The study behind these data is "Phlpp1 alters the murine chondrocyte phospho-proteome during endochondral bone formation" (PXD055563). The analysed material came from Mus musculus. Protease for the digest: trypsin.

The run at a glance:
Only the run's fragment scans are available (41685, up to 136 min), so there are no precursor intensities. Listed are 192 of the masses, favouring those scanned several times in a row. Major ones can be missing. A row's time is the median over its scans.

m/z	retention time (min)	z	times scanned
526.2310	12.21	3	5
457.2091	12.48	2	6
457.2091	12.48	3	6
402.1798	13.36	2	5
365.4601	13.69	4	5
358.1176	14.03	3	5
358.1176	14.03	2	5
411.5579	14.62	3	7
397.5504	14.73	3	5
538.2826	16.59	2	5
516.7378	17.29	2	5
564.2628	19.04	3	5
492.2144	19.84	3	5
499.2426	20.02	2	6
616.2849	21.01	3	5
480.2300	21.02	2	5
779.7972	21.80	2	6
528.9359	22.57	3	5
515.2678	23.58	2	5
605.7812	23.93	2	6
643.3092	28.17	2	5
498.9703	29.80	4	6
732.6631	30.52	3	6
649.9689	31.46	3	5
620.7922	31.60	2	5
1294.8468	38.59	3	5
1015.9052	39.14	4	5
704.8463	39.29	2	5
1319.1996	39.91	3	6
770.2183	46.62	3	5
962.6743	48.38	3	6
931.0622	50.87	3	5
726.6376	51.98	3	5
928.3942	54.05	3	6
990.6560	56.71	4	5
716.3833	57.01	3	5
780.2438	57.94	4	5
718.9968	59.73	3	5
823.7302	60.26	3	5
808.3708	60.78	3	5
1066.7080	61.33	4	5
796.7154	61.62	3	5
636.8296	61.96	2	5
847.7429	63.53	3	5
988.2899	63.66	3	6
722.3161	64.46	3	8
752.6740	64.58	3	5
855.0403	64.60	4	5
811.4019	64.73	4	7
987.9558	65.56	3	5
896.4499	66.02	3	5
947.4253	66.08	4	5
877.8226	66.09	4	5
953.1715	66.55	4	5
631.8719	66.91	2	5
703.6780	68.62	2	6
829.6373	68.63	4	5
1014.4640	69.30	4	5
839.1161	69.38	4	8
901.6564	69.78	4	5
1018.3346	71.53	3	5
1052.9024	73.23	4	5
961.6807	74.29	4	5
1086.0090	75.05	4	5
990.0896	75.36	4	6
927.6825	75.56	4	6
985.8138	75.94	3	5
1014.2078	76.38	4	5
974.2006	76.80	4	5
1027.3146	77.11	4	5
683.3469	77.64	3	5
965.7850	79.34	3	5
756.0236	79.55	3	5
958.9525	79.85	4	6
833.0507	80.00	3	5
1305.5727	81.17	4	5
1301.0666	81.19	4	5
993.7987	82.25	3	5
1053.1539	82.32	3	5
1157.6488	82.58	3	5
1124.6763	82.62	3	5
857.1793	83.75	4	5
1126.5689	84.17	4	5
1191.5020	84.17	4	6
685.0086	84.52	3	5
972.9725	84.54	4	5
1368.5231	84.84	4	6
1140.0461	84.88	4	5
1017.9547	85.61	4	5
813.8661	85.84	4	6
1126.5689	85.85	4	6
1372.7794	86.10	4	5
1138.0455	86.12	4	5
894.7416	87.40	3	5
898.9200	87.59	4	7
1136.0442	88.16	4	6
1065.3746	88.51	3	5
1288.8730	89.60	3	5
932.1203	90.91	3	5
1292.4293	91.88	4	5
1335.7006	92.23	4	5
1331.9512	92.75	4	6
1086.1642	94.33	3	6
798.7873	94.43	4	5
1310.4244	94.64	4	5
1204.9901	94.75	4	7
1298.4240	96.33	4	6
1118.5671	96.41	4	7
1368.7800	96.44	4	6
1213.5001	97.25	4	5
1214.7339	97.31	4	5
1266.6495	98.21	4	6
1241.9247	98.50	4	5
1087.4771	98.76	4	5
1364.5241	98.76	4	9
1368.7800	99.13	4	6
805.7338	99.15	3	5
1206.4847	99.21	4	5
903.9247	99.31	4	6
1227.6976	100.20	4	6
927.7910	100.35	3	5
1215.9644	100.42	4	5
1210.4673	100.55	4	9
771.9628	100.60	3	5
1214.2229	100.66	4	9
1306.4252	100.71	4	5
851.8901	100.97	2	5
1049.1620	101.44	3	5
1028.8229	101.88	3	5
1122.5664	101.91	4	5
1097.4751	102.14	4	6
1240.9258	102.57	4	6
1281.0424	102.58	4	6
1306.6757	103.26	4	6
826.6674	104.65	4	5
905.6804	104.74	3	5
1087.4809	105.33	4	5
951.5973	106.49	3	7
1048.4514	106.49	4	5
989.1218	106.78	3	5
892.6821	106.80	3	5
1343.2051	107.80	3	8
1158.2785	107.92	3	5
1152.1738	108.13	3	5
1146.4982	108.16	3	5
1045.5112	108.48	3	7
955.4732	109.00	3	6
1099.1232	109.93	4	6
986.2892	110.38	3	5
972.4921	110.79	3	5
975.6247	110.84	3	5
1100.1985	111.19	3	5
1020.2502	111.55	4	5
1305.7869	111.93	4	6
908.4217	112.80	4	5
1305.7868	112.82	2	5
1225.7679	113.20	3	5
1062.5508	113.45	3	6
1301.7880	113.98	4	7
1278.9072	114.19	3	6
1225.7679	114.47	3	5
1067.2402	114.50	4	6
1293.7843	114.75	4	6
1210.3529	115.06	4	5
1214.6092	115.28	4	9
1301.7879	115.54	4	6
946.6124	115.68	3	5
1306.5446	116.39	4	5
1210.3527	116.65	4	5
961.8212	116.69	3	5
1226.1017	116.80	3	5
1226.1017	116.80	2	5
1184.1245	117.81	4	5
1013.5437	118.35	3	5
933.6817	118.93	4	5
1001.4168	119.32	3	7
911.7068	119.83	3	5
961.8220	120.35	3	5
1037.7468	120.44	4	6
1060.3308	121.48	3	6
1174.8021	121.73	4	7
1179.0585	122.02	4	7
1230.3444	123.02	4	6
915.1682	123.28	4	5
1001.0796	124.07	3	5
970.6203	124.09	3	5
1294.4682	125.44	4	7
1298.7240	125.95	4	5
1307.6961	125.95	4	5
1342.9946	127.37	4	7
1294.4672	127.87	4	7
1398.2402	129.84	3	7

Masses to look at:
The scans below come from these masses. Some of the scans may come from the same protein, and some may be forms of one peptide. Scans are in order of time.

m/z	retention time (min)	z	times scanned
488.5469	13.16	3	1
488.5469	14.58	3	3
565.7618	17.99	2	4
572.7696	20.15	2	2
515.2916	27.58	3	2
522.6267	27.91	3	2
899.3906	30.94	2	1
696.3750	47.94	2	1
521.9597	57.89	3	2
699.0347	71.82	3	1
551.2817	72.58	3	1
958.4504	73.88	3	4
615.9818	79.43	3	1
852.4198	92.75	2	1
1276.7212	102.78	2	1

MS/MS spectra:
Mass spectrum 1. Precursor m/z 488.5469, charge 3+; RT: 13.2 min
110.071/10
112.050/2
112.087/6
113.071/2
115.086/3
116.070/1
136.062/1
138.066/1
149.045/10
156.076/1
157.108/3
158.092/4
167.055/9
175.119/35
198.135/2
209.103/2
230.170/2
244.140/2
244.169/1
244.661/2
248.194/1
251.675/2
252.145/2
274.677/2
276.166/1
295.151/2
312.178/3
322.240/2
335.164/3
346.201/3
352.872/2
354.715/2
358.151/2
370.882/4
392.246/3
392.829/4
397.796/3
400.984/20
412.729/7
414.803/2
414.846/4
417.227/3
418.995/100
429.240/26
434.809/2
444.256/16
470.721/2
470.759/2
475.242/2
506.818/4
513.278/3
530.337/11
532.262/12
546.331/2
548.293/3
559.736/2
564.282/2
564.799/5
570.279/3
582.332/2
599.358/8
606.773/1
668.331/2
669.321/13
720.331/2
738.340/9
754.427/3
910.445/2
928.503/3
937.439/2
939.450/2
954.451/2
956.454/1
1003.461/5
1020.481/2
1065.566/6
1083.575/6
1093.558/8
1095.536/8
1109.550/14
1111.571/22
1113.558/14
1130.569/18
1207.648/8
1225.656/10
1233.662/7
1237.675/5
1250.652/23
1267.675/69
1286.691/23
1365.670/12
Putative peptide: (+304.21)-S(+79.97)RS(+79.97)HGYHR 0.90
Protein: E3 ubiquitin-protein ligase RBBP6 (Rbbp6, P97868)
Assignments: y1 = 175.12, y5 = 669.32, y4 = 532.26, b2-H3PO4 = 530.34, immonium H = 110.07, y6-H3PO4 = 738.34, immonium R-NH3 = 112.09, y1-NH3 = 158.09, y1-H2O = 157.11, y2 = 312.18, y5²⁺ = 335.16, y3 = 475.24, y2-NH3 = 295.15

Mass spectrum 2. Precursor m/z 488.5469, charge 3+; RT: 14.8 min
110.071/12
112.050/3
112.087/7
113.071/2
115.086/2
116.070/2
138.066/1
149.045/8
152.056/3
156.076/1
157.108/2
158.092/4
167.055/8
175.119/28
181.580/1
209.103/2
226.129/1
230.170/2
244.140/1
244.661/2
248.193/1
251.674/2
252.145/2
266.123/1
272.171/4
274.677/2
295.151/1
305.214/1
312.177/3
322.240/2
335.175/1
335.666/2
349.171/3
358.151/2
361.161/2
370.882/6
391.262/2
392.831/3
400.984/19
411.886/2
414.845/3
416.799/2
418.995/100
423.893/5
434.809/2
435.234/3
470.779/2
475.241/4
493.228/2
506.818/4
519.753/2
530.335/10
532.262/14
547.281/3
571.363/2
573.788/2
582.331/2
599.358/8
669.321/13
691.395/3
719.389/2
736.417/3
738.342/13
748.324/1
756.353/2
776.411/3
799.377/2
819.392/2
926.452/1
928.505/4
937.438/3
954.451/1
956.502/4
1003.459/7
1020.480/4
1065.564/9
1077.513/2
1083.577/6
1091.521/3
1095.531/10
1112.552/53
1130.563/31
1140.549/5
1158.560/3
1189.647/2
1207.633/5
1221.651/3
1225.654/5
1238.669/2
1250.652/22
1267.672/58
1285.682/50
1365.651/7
Same precursor as scan 1, but 2 min later. Shared peaks include scan 1's y1, y2, y3, y4 and y5.
Putative peptide: (+304.21)-S(+79.97)RS(+79.97)HGYHR 0.99
Protein: E3 ubiquitin-protein ligase RBBP6 (Rbbp6, P97868)
Assignments: y1 = 175.12, y4 = 532.26, y5 = 669.32, y6-H3PO4 = 738.34, immonium H = 110.07, b2-H3PO4 = 530.34, immonium R-NH3 = 112.09, y1-NH3 = 158.09, y3 = 475.24, y2 = 312.18, b3-H3PO4²⁺ = 349.17, y1-H2O = 157.11, y2-NH3 = 295.15, tag ion = 305.21

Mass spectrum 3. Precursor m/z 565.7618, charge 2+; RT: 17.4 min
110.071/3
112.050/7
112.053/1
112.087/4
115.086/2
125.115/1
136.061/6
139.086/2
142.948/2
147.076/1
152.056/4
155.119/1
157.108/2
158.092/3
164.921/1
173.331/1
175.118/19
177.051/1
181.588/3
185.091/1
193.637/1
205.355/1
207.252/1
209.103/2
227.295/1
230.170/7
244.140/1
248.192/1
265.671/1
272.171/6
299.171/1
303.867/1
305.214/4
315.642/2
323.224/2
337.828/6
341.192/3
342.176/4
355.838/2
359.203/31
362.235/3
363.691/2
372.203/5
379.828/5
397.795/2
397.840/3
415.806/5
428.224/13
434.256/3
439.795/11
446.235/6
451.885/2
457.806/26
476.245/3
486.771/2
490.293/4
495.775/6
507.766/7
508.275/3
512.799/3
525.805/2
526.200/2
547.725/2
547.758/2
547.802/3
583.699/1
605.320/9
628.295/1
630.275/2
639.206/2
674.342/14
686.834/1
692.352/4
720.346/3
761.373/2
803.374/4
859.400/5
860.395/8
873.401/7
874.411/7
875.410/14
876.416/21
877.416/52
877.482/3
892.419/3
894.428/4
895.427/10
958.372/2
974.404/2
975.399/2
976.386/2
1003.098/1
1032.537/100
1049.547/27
Putative peptide: (+304.21)-GQDS(+79.97)PSR 0.95
Protein: Protocadherin gamma-C5 (Pcdhgc5, Q91XW9)
Assignments: y3 = 359.20, y1 = 175.12, b4-H3PO4 = 674.34, y4-H3PO4 = 428.22, b3 = 605.32, y3-NH3 = 342.18, immonium R-NH3 = 112.09, b2 = 490.29, tag ion = 305.21, y1-NH3 = 158.09, b1 = 362.24, y3-H2O = 341.19, y4 = 526.20, y1-H2O = 157.11, y2-H2O = 244.14

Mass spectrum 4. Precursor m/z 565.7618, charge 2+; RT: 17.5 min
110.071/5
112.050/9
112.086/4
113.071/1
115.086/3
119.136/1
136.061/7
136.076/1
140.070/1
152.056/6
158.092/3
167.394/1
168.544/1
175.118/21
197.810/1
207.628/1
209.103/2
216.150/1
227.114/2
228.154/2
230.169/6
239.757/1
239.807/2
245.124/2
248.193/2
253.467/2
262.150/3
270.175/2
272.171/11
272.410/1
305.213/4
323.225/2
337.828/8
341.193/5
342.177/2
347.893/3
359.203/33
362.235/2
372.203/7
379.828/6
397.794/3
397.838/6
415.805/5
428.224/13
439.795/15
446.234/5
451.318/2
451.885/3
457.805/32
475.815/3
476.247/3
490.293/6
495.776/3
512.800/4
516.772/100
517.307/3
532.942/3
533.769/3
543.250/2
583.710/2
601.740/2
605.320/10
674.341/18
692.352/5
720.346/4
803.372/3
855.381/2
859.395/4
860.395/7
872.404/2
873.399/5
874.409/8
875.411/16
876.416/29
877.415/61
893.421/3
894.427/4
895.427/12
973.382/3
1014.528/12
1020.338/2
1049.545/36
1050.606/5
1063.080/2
The same precursor as scan 3 and at about the same time. Shared peaks include that scan's b1, b2, b3, y1 and y3.
Putative peptide: (+304.21)-GQDS(+79.97)PSR 0.99
Protein: Protocadherin gamma-C5 (Pcdhgc5, Q91XW9)
Assignments: parent-H3PO4²⁺ = 516.77, y3 = 359.20, y1 = 175.12, b4-H3PO4 = 674.34, y4-H3PO4 = 428.22, b3 = 605.32, b2 = 490.29, y3-H2O = 341.19, immonium R-NH3 = 112.09, tag ion = 305.21, y2 = 262.15, y1-NH3 = 158.09, b1 = 362.24, y3-NH3 = 342.18, y5-H3PO4 = 543.25, y2-NH3 = 245.12

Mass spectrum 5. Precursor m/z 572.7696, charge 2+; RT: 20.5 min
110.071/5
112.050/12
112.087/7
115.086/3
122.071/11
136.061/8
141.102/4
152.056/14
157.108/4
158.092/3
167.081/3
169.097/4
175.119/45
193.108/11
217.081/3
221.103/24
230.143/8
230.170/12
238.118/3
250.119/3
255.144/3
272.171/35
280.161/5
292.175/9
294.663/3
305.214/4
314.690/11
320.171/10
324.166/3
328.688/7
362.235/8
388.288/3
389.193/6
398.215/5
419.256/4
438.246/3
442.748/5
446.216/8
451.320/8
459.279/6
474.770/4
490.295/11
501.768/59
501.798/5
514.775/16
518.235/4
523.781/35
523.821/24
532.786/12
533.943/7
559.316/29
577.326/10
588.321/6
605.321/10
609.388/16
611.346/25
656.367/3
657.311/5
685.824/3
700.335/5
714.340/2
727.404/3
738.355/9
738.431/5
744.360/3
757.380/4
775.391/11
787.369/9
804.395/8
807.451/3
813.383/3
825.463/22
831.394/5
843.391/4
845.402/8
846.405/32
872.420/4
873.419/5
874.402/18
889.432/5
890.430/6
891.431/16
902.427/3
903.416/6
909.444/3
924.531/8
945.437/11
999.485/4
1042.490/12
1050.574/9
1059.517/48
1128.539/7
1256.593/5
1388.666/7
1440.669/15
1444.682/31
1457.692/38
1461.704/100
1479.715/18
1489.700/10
Putative peptide: (+304.21)-NGETS(+79.97)PR 0.80 / (+304.21)-NGET(+79.97)SPR 0.05
Same sequence; the site is what is uncertain.
Protein: Gamma-adducin (Add3, Q9QYB5)
Assignments, assuming the first: y1 = 175.12, parent-H3PO4²⁺ = 523.78, y2 = 272.17, b5-H3PO4 = 775.39, b3 = 605.32, a3 = 577.33, immonium R-NH3 = 112.09, tag ion = 305.21, b1 = 419.26, y1-H2O = 157.11, y1-NH3 = 158.09, y2-NH3 = 255.14

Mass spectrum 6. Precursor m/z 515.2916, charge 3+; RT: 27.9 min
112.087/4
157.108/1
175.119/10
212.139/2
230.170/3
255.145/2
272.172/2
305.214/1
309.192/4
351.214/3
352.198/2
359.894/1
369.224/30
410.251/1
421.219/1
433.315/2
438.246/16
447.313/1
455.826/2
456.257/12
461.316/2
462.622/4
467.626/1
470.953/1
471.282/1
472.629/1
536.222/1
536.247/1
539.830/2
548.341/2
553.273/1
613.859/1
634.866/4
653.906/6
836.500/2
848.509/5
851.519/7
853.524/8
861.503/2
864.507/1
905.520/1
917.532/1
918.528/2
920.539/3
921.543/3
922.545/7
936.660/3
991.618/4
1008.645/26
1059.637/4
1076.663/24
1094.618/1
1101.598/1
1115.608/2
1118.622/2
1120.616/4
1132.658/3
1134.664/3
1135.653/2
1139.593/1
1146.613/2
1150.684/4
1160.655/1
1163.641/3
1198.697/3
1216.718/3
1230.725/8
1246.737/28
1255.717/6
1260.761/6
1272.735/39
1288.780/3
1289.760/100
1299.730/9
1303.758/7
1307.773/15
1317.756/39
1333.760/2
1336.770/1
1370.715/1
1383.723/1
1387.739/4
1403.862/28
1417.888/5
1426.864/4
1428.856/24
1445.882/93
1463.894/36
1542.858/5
Putative peptide: (+304.21)-RK(+304.21)DS(+79.97)PPR 0.90
Protein: E3 ubiquitin-protein ligase RBBP6 (Rbbp6, P97868)
Assignments: y3 = 369.22, b3 = 1008.65, y4-H3PO4 = 438.25, y1 = 175.12, b3-NH3 = 991.62, immonium R-NH3 = 112.09, y3-H2O = 351.21, y3-NH3 = 352.20, y2 = 272.17, b1 = 461.32, y2-NH3 = 255.15, b2²⁺ = 447.31, y5-H3PO4 = 553.27, y4 = 536.22, tag ion = 305.21, y1-H2O = 157.11

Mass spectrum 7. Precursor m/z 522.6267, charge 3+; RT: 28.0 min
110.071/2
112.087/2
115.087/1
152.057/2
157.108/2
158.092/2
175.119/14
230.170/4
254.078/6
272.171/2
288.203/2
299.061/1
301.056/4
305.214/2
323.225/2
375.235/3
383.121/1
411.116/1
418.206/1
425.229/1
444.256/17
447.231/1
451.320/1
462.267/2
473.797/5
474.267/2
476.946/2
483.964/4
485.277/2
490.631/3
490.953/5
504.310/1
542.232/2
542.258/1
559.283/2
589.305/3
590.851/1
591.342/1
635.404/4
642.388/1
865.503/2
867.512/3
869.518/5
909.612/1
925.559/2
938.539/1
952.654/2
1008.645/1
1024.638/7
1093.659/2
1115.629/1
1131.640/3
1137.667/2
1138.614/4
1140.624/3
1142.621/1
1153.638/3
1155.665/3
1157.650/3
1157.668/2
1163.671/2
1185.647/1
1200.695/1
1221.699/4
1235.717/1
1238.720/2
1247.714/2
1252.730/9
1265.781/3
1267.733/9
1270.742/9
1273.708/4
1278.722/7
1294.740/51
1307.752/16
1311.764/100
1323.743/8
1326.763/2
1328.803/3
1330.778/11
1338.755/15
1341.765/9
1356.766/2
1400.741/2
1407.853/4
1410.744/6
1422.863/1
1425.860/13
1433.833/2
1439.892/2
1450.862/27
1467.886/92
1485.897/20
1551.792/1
Putative peptide: unknown

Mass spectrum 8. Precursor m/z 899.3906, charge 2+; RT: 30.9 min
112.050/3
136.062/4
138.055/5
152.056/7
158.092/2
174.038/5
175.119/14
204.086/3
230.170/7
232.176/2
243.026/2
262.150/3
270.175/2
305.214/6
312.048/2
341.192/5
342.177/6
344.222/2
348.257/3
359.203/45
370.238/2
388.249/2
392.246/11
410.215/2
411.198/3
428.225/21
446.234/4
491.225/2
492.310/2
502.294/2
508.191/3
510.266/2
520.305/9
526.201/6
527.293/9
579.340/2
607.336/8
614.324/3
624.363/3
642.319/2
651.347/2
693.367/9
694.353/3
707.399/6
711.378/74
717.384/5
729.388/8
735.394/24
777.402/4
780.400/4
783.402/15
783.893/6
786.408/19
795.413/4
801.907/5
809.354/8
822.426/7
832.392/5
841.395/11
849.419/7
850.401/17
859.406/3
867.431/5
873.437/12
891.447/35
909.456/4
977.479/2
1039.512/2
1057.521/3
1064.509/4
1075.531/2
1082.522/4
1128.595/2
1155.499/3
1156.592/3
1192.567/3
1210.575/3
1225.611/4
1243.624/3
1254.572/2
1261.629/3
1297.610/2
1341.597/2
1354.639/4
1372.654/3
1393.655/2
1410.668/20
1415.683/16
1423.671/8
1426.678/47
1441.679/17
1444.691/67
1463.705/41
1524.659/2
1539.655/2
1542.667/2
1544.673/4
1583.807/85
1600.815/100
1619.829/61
Putative peptide: (+304.21)-SQSQSS(+79.97)PSVS(+79.97)PSR 0.99
Protein: E3 ubiquitin-protein ligase RBBP6 (Rbbp6, P97868)
Assignments: y7-H3PO4 = 711.38, y3 = 359.20, b6-H3PO4 = 891.45, b4 = 735.39, y4-H3PO4 = 428.23, parent-H3PO4²⁺ = 850.40, y1 = 175.12, b1 = 392.25, b2 = 520.31, y5-H3PO4 = 527.29, y7 = 809.35, b3 = 607.34, b5 = 822.43, tag ion = 305.21, y3-NH3 = 342.18, y4 = 526.20, a4 = 707.40, b4-H2O = 717.38, y3-H2O = 341.19, y4-H2O = 508.19, b8-H2O = 1155.50, y6-H3PO4 = 614.32, y2 = 262.15, b2-H2O = 502.29, a3 = 579.34, b8-H3PO4 = 1075.53, b10-H3PO4 = 1341.60, a2 = 492.31, b9-H2O = 1254.57, y1-NH3 = 158.09

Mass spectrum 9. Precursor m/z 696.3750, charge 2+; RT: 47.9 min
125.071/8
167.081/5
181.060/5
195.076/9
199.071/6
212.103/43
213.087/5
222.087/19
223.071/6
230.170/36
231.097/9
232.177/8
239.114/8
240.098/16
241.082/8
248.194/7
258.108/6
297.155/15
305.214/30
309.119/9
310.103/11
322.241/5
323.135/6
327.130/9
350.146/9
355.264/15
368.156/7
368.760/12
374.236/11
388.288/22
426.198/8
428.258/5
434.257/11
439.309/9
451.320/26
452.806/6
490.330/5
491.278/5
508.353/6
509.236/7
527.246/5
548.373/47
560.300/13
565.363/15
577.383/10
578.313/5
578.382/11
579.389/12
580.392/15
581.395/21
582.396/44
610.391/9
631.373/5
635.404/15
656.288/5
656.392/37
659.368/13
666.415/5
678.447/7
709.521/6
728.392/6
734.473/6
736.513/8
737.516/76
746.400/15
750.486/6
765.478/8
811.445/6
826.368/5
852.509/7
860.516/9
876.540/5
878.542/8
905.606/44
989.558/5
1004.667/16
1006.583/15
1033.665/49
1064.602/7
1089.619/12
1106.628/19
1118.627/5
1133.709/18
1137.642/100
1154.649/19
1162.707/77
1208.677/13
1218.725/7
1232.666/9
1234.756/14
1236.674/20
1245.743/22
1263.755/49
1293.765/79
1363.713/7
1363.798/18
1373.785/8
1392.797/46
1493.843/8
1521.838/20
Putative peptide: (+304.21)-EGS(+79.97)VSPK(+304.21) 0.90
Protein: Thioredoxin-related transmembrane protein 4 (Tmx4, Q8C0L0)
Assignments: y2 = 548.37, tag ion = 305.21, y1 = 451.32, b5-H3PO4 = 746.40, y3 = 635.40, b3-H3PO4 = 560.30, b4-H3PO4 = 659.37, b1 = 434.26, y6-H3PO4 = 860.52, y4 = 734.47, b5-H2O = 826.37, b2 = 491.28

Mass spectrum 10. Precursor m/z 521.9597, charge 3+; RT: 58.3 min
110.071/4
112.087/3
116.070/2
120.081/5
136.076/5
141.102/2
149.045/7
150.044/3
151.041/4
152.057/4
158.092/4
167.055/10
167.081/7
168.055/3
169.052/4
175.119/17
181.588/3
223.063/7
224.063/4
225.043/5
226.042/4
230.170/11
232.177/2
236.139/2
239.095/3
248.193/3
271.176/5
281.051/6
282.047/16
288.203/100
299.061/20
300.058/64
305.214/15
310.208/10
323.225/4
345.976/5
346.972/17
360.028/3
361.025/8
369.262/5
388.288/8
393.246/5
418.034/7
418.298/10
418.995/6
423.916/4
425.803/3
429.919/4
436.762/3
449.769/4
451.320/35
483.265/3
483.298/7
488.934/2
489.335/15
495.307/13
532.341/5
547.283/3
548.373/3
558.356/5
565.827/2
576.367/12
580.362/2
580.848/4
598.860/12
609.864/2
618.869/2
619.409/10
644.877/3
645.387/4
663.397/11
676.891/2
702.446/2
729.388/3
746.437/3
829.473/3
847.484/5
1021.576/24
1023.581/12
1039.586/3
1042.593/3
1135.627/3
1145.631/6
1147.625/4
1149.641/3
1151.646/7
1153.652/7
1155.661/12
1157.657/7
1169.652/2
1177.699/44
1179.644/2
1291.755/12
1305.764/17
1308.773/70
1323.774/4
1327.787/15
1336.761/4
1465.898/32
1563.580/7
Putative peptide: (+304.21)-IASSTT(+79.97)PAK(+304.21) 0.75 / (+304.21)-IASST(+79.97)TPAK(+304.21) 0.15 / another sequence or form 0.10
Same sequence; the site is what is uncertain.
Protein: E3 ubiquitin-protein ligase RBBP6 (Rbbp6, P97868)
Assignments, assuming the first: y1 = 451.32, tag ion = 305.21, b2 = 489.34, b3 = 576.37, b4 = 663.40, y3²⁺ = 310.21, y3 = 619.41, b1 = 418.30, b6-H3PO4 = 847.48, b3-H2O = 558.36, b4-H2O = 645.39, a3 = 548.37, b5-H2O = 746.44, y4-H3PO4 = 702.45

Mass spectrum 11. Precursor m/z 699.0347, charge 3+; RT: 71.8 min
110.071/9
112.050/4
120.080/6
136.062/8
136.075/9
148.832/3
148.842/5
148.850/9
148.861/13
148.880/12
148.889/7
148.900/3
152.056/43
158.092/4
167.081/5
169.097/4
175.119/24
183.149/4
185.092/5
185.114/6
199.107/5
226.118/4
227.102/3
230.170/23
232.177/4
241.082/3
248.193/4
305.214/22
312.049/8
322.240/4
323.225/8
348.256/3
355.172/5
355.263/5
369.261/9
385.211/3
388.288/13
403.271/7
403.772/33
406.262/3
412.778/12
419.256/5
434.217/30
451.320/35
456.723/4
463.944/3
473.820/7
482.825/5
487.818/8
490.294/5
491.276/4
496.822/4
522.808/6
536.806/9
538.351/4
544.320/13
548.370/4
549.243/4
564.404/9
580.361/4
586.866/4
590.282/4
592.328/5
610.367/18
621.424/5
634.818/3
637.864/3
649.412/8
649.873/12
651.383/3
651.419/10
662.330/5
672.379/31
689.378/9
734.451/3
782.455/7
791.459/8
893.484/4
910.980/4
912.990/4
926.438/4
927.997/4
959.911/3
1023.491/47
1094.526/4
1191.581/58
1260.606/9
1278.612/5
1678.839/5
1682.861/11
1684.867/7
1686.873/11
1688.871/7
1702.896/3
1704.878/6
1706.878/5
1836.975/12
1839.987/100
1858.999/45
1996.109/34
Putative peptide: (+304.21)-K(+304.21)S(+79.97)PAPTYLDMQR 0.99
Protein: Zinc finger protein 217 (Zfp217, Q3U0X6)
Assignments: y10 = 1191.58, y8 = 1023.49, b2-H3PO4²⁺ = 403.77, y3 = 434.22, y1 = 175.12, tag ion = 305.21, b1²⁺ = 369.26, immonium Y = 136.08, b4²⁺ = 536.81, y11-H3PO4 = 1260.61, b4-H3PO4²⁺ = 487.82, b9-H3PO4²⁺ = 782.46, y5 = 662.33, y1-NH3 = 158.09, y9 = 1094.53, int. PTYLD = 590.28, b6-H3PO4²⁺ = 586.87, y7 = 926.44, y4 = 549.24

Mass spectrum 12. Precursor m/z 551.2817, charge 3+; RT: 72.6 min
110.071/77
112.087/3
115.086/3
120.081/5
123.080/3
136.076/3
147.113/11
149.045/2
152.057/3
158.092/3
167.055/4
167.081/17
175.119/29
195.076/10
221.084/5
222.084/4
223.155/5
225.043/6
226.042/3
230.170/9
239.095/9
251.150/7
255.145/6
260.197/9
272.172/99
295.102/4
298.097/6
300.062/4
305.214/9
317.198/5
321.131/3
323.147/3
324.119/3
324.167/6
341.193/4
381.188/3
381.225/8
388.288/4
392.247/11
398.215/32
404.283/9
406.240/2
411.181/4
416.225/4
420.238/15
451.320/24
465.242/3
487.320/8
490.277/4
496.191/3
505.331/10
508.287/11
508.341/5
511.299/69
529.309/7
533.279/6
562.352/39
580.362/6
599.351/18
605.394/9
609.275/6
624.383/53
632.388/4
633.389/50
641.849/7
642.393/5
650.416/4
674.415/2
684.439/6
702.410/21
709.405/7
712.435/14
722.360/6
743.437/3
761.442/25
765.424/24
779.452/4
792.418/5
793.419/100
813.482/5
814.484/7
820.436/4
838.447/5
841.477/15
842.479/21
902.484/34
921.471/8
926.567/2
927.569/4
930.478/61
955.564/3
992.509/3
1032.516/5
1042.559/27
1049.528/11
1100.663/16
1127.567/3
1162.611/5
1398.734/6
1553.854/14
Putative peptide: (+304.21)-SLGAC(+57.02)HLLGS(+79.97)PR 0.99
Protein: Nuclear factor of activated T-cells, cytoplasmic 1 (Nfatc1, O88942)
Assignments: b5 = 793.42, y2 = 272.17, immonium H = 110.07, y5-H3PO4 = 511.30, b6 = 930.48, y6-H3PO4 = 624.38, b4 = 633.39, b3 = 562.35, a6 = 902.48, y4-H3PO4 = 398.22, y1 = 175.12, y7-H3PO4 = 761.44, a5 = 765.42, y10-H3PO4 = 1049.53, b1 = 392.25, b2 = 505.33, a4 = 605.39, tag ion = 305.21, y8-H3PO4 = 921.47, b2-H2O = 487.32, y7-H3PO4²⁺ = 381.23, int. HL = 251.15, b10-H3PO4²⁺ = 641.85, y2-NH3 = 255.15, y6 = 722.36, y5 = 609.28, int. C(+57.02)H = 298.10, int. HL-CO = 223.16, y11-H3PO4 = 1162.61, y3-H3PO4 = 341.19, int. C(+57.02)HL = 411.18, y9-H3PO4 = 992.51, y1-NH3 = 158.09, y4 = 496.19, immonium R-NH3 = 112.09

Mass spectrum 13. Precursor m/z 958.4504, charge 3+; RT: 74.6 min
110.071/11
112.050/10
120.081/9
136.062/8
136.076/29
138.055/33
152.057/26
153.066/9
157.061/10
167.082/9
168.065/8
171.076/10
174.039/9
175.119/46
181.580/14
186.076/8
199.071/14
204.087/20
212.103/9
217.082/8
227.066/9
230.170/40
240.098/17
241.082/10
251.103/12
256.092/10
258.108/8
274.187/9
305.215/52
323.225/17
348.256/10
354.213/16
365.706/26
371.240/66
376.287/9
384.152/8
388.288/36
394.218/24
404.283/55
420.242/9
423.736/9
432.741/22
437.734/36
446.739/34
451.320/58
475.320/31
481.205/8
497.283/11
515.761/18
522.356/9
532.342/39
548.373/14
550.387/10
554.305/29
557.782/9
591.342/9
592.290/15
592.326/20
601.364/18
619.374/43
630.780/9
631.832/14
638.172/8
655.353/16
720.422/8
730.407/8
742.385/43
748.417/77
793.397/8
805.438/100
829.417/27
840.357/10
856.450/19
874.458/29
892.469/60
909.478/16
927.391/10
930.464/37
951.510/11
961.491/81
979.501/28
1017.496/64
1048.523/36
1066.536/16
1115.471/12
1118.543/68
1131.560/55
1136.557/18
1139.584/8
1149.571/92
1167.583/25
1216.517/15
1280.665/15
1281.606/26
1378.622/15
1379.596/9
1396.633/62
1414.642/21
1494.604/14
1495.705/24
Putative peptide: (+304.21)-VAGSEGSSSTLVDYTSTSSTGGS(+79.97)PVR 0.99
Protein: E3 ubiquitin-protein ligase RBBP6 (Rbbp6, P97868)
Assignments: b6 = 805.44, b10-H2O = 1149.57, b8-H2O = 961.49, b5 = 748.42, y12-H3PO4 = 1118.54, y3 = 371.24, y11-H3PO4 = 1017.50, y14-H3PO4 = 1396.63, b7 = 892.47, b1 = 404.28, tag ion = 305.22, y1 = 175.12, b4 = 619.37, y8-H3PO4 = 742.39, b3 = 532.34, y10-H3PO4 = 930.46, b9-H2O = 1048.52, b2 = 475.32, y6-H3PO4 = 554.31, b7-H2O = 874.46, immonium Y = 136.08, b8 = 979.50, y9-H3PO4 = 829.42, y13-H3PO4 = 1281.61, b10 = 1167.58, y15-H3PO4 = 1495.71, b4-H2O = 601.36, b9 = 1066.54, y3-NH3 = 354.21, y7-H3PO4 = 655.35, y12 = 1216.52, b11 = 1280.67, int. SE-H2O = 199.07, y14 = 1494.60, y11 = 1115.47, y5-H3PO4 = 497.28, a8 = 951.51, y9 = 927.39, y8 = 840.36, a1 = 376.29, y13 = 1379.60, y2 = 274.19, int. SE = 217.08, a10 = 1139.58, b5-H2O = 730.41, a5 = 720.42

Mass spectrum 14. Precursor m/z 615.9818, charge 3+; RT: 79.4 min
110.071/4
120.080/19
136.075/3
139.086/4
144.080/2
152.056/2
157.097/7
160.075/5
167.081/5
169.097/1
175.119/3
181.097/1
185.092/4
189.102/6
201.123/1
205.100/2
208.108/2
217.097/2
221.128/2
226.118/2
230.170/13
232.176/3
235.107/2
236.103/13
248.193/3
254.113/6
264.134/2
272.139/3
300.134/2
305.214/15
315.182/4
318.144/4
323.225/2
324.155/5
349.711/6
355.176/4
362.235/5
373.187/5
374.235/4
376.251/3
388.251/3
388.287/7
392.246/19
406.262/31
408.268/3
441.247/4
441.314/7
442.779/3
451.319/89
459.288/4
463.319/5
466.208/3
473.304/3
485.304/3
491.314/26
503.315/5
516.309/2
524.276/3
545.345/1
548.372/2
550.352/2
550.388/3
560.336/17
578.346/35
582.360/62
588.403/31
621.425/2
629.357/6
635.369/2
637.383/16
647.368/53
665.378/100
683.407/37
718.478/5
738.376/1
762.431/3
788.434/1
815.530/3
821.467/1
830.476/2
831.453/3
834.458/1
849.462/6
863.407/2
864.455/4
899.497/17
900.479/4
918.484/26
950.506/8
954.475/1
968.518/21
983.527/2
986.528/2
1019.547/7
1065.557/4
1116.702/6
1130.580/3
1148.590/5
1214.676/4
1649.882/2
Putative peptide: (+304.21)-SVSSPSS(+79.97)FTMK(+304.21) 0.95
Protein: Receptor-type tyrosine-protein phosphatase mu (Ptprm, P28828)
Assignments: b4 = 665.38, y1 = 451.32, y2 = 582.36, b4-H2O = 647.37, y3 = 683.41, b3 = 578.35, b7-H3PO4 = 918.48, b2 = 491.31, b1 = 392.25, immonium F = 120.08, y5-H3PO4 = 899.50, b3-H2O = 560.34, a4 = 637.38, tag ion = 305.21, int. SP-CO = 157.10, b6 = 849.46, a2 = 463.32, int. SP-H2O = 167.08, b8-H3PO4 = 1065.56, int. SP = 185.09, b2-H2O = 473.30, b5 = 762.43, b6-H2O = 831.45, y6-H3PO4 = 986.53, a3 = 550.35, y4 = 830.48, a6 = 821.47

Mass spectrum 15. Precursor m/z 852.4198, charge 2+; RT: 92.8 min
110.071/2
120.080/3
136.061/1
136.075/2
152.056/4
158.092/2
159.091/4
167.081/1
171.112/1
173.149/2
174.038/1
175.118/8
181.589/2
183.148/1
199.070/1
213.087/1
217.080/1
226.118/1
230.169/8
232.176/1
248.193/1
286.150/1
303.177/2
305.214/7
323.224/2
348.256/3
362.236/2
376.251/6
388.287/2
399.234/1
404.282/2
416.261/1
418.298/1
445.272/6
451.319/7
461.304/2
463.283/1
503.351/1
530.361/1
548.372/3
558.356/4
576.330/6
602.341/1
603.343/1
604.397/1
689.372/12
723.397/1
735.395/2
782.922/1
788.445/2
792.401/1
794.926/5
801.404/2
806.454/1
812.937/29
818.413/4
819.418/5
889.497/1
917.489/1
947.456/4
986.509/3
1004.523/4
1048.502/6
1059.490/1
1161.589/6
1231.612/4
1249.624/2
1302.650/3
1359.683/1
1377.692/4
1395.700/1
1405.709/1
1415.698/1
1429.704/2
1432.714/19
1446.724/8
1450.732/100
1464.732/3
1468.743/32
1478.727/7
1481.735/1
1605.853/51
Putative peptide: (+304.21)-AS(+79.97)ITEESWLGAR 0.99
Protein: Nuclear factor of activated T-cells, cytoplasmic 1 (Nfatc1, O88942)
Assignments: y6 = 689.37, y1 = 175.12, tag ion = 305.21, y10 = 1161.59, b2-H3PO4 = 445.27, y9 = 1048.50, b1 = 376.25, immonium W = 159.09, b7-H3PO4 = 1004.52, y7 = 818.41, b3-H3PO4 = 558.36, y8 = 947.46, a1 = 348.26, y1-NH3 = 158.09, b5-H3PO4 = 788.45, y3 = 303.18, y4-NH3 = 399.23, y3-NH3 = 286.15, y4 = 416.26, y5 = 602.34, b6-H3PO4 = 917.49

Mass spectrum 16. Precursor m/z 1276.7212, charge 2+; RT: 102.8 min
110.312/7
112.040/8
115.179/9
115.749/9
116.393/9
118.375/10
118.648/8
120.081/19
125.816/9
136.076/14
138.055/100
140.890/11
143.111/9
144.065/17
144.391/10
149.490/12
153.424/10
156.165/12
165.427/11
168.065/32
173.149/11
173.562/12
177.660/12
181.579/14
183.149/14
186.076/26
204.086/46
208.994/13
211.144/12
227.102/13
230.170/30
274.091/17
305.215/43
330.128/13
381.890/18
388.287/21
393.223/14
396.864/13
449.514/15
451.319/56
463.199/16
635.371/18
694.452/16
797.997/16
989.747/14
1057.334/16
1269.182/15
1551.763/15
Putative peptide: no confident match

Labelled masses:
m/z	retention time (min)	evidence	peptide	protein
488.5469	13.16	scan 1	(+304.21)-S(+79.97)RS(+79.97)HGYHR	Rbbp6
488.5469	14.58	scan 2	(+304.21)-S(+79.97)RS(+79.97)HGYHR	Rbbp6
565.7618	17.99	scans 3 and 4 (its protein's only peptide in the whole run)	(+304.21)-GQDS(+79.97)PSR	Pcdhgc5 (rests on one peptide)
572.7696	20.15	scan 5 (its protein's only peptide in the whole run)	(+304.21)-NGETS(+79.97)PR (site uncertain)	Add3 (rests on one peptide)
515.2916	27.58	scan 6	(+304.21)-RK(+304.21)DS(+79.97)PPR	Rbbp6
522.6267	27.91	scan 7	no label	-
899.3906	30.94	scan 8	(+304.21)-SQSQSS(+79.97)PSVS(+79.97)PSR	Rbbp6
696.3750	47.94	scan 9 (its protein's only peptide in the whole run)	(+304.21)-EGS(+79.97)VSPK(+304.21)	Tmx4 (rests on one peptide)
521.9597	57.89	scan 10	(+304.21)-IASSTT(+79.97)PAK(+304.21) (site uncertain)	Rbbp6
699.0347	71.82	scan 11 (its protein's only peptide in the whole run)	(+304.21)-K(+304.21)S(+79.97)PAPTYLDMQR	Zfp217 (rests on one peptide)
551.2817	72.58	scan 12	(+304.21)-SLGAC(+57.02)HLLGS(+79.97)PR	Nfatc1
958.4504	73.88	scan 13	(+304.21)-VAGSEGSSSTLVDYTSTSSTGGS(+79.97)PVR	Rbbp6
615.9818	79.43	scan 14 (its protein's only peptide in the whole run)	(+304.21)-SVSSPSS(+79.97)FTMK(+304.21)	Ptprm (rests on one peptide)
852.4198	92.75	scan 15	(+304.21)-AS(+79.97)ITEESWLGAR	Nfatc1
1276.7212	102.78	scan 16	no label	-

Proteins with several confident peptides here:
- Scans 1, 2, 6, 8, 10 and 13: 5 peptides of E3 ubiquitin-protein ligase RBBP6 (Rbbp6, P97868). These scans cover residues 749-756, 1200-1208, 1256-1281, 1498-1504 and 1690-1702 of its 1790 residues.
- Scans 12 and 15: 2 peptides of Nuclear factor of activated T-cells, cytoplasmic 1 (Nfatc1, O88942). These scans cover residues 226-237 and 246-257 of its 717 residues.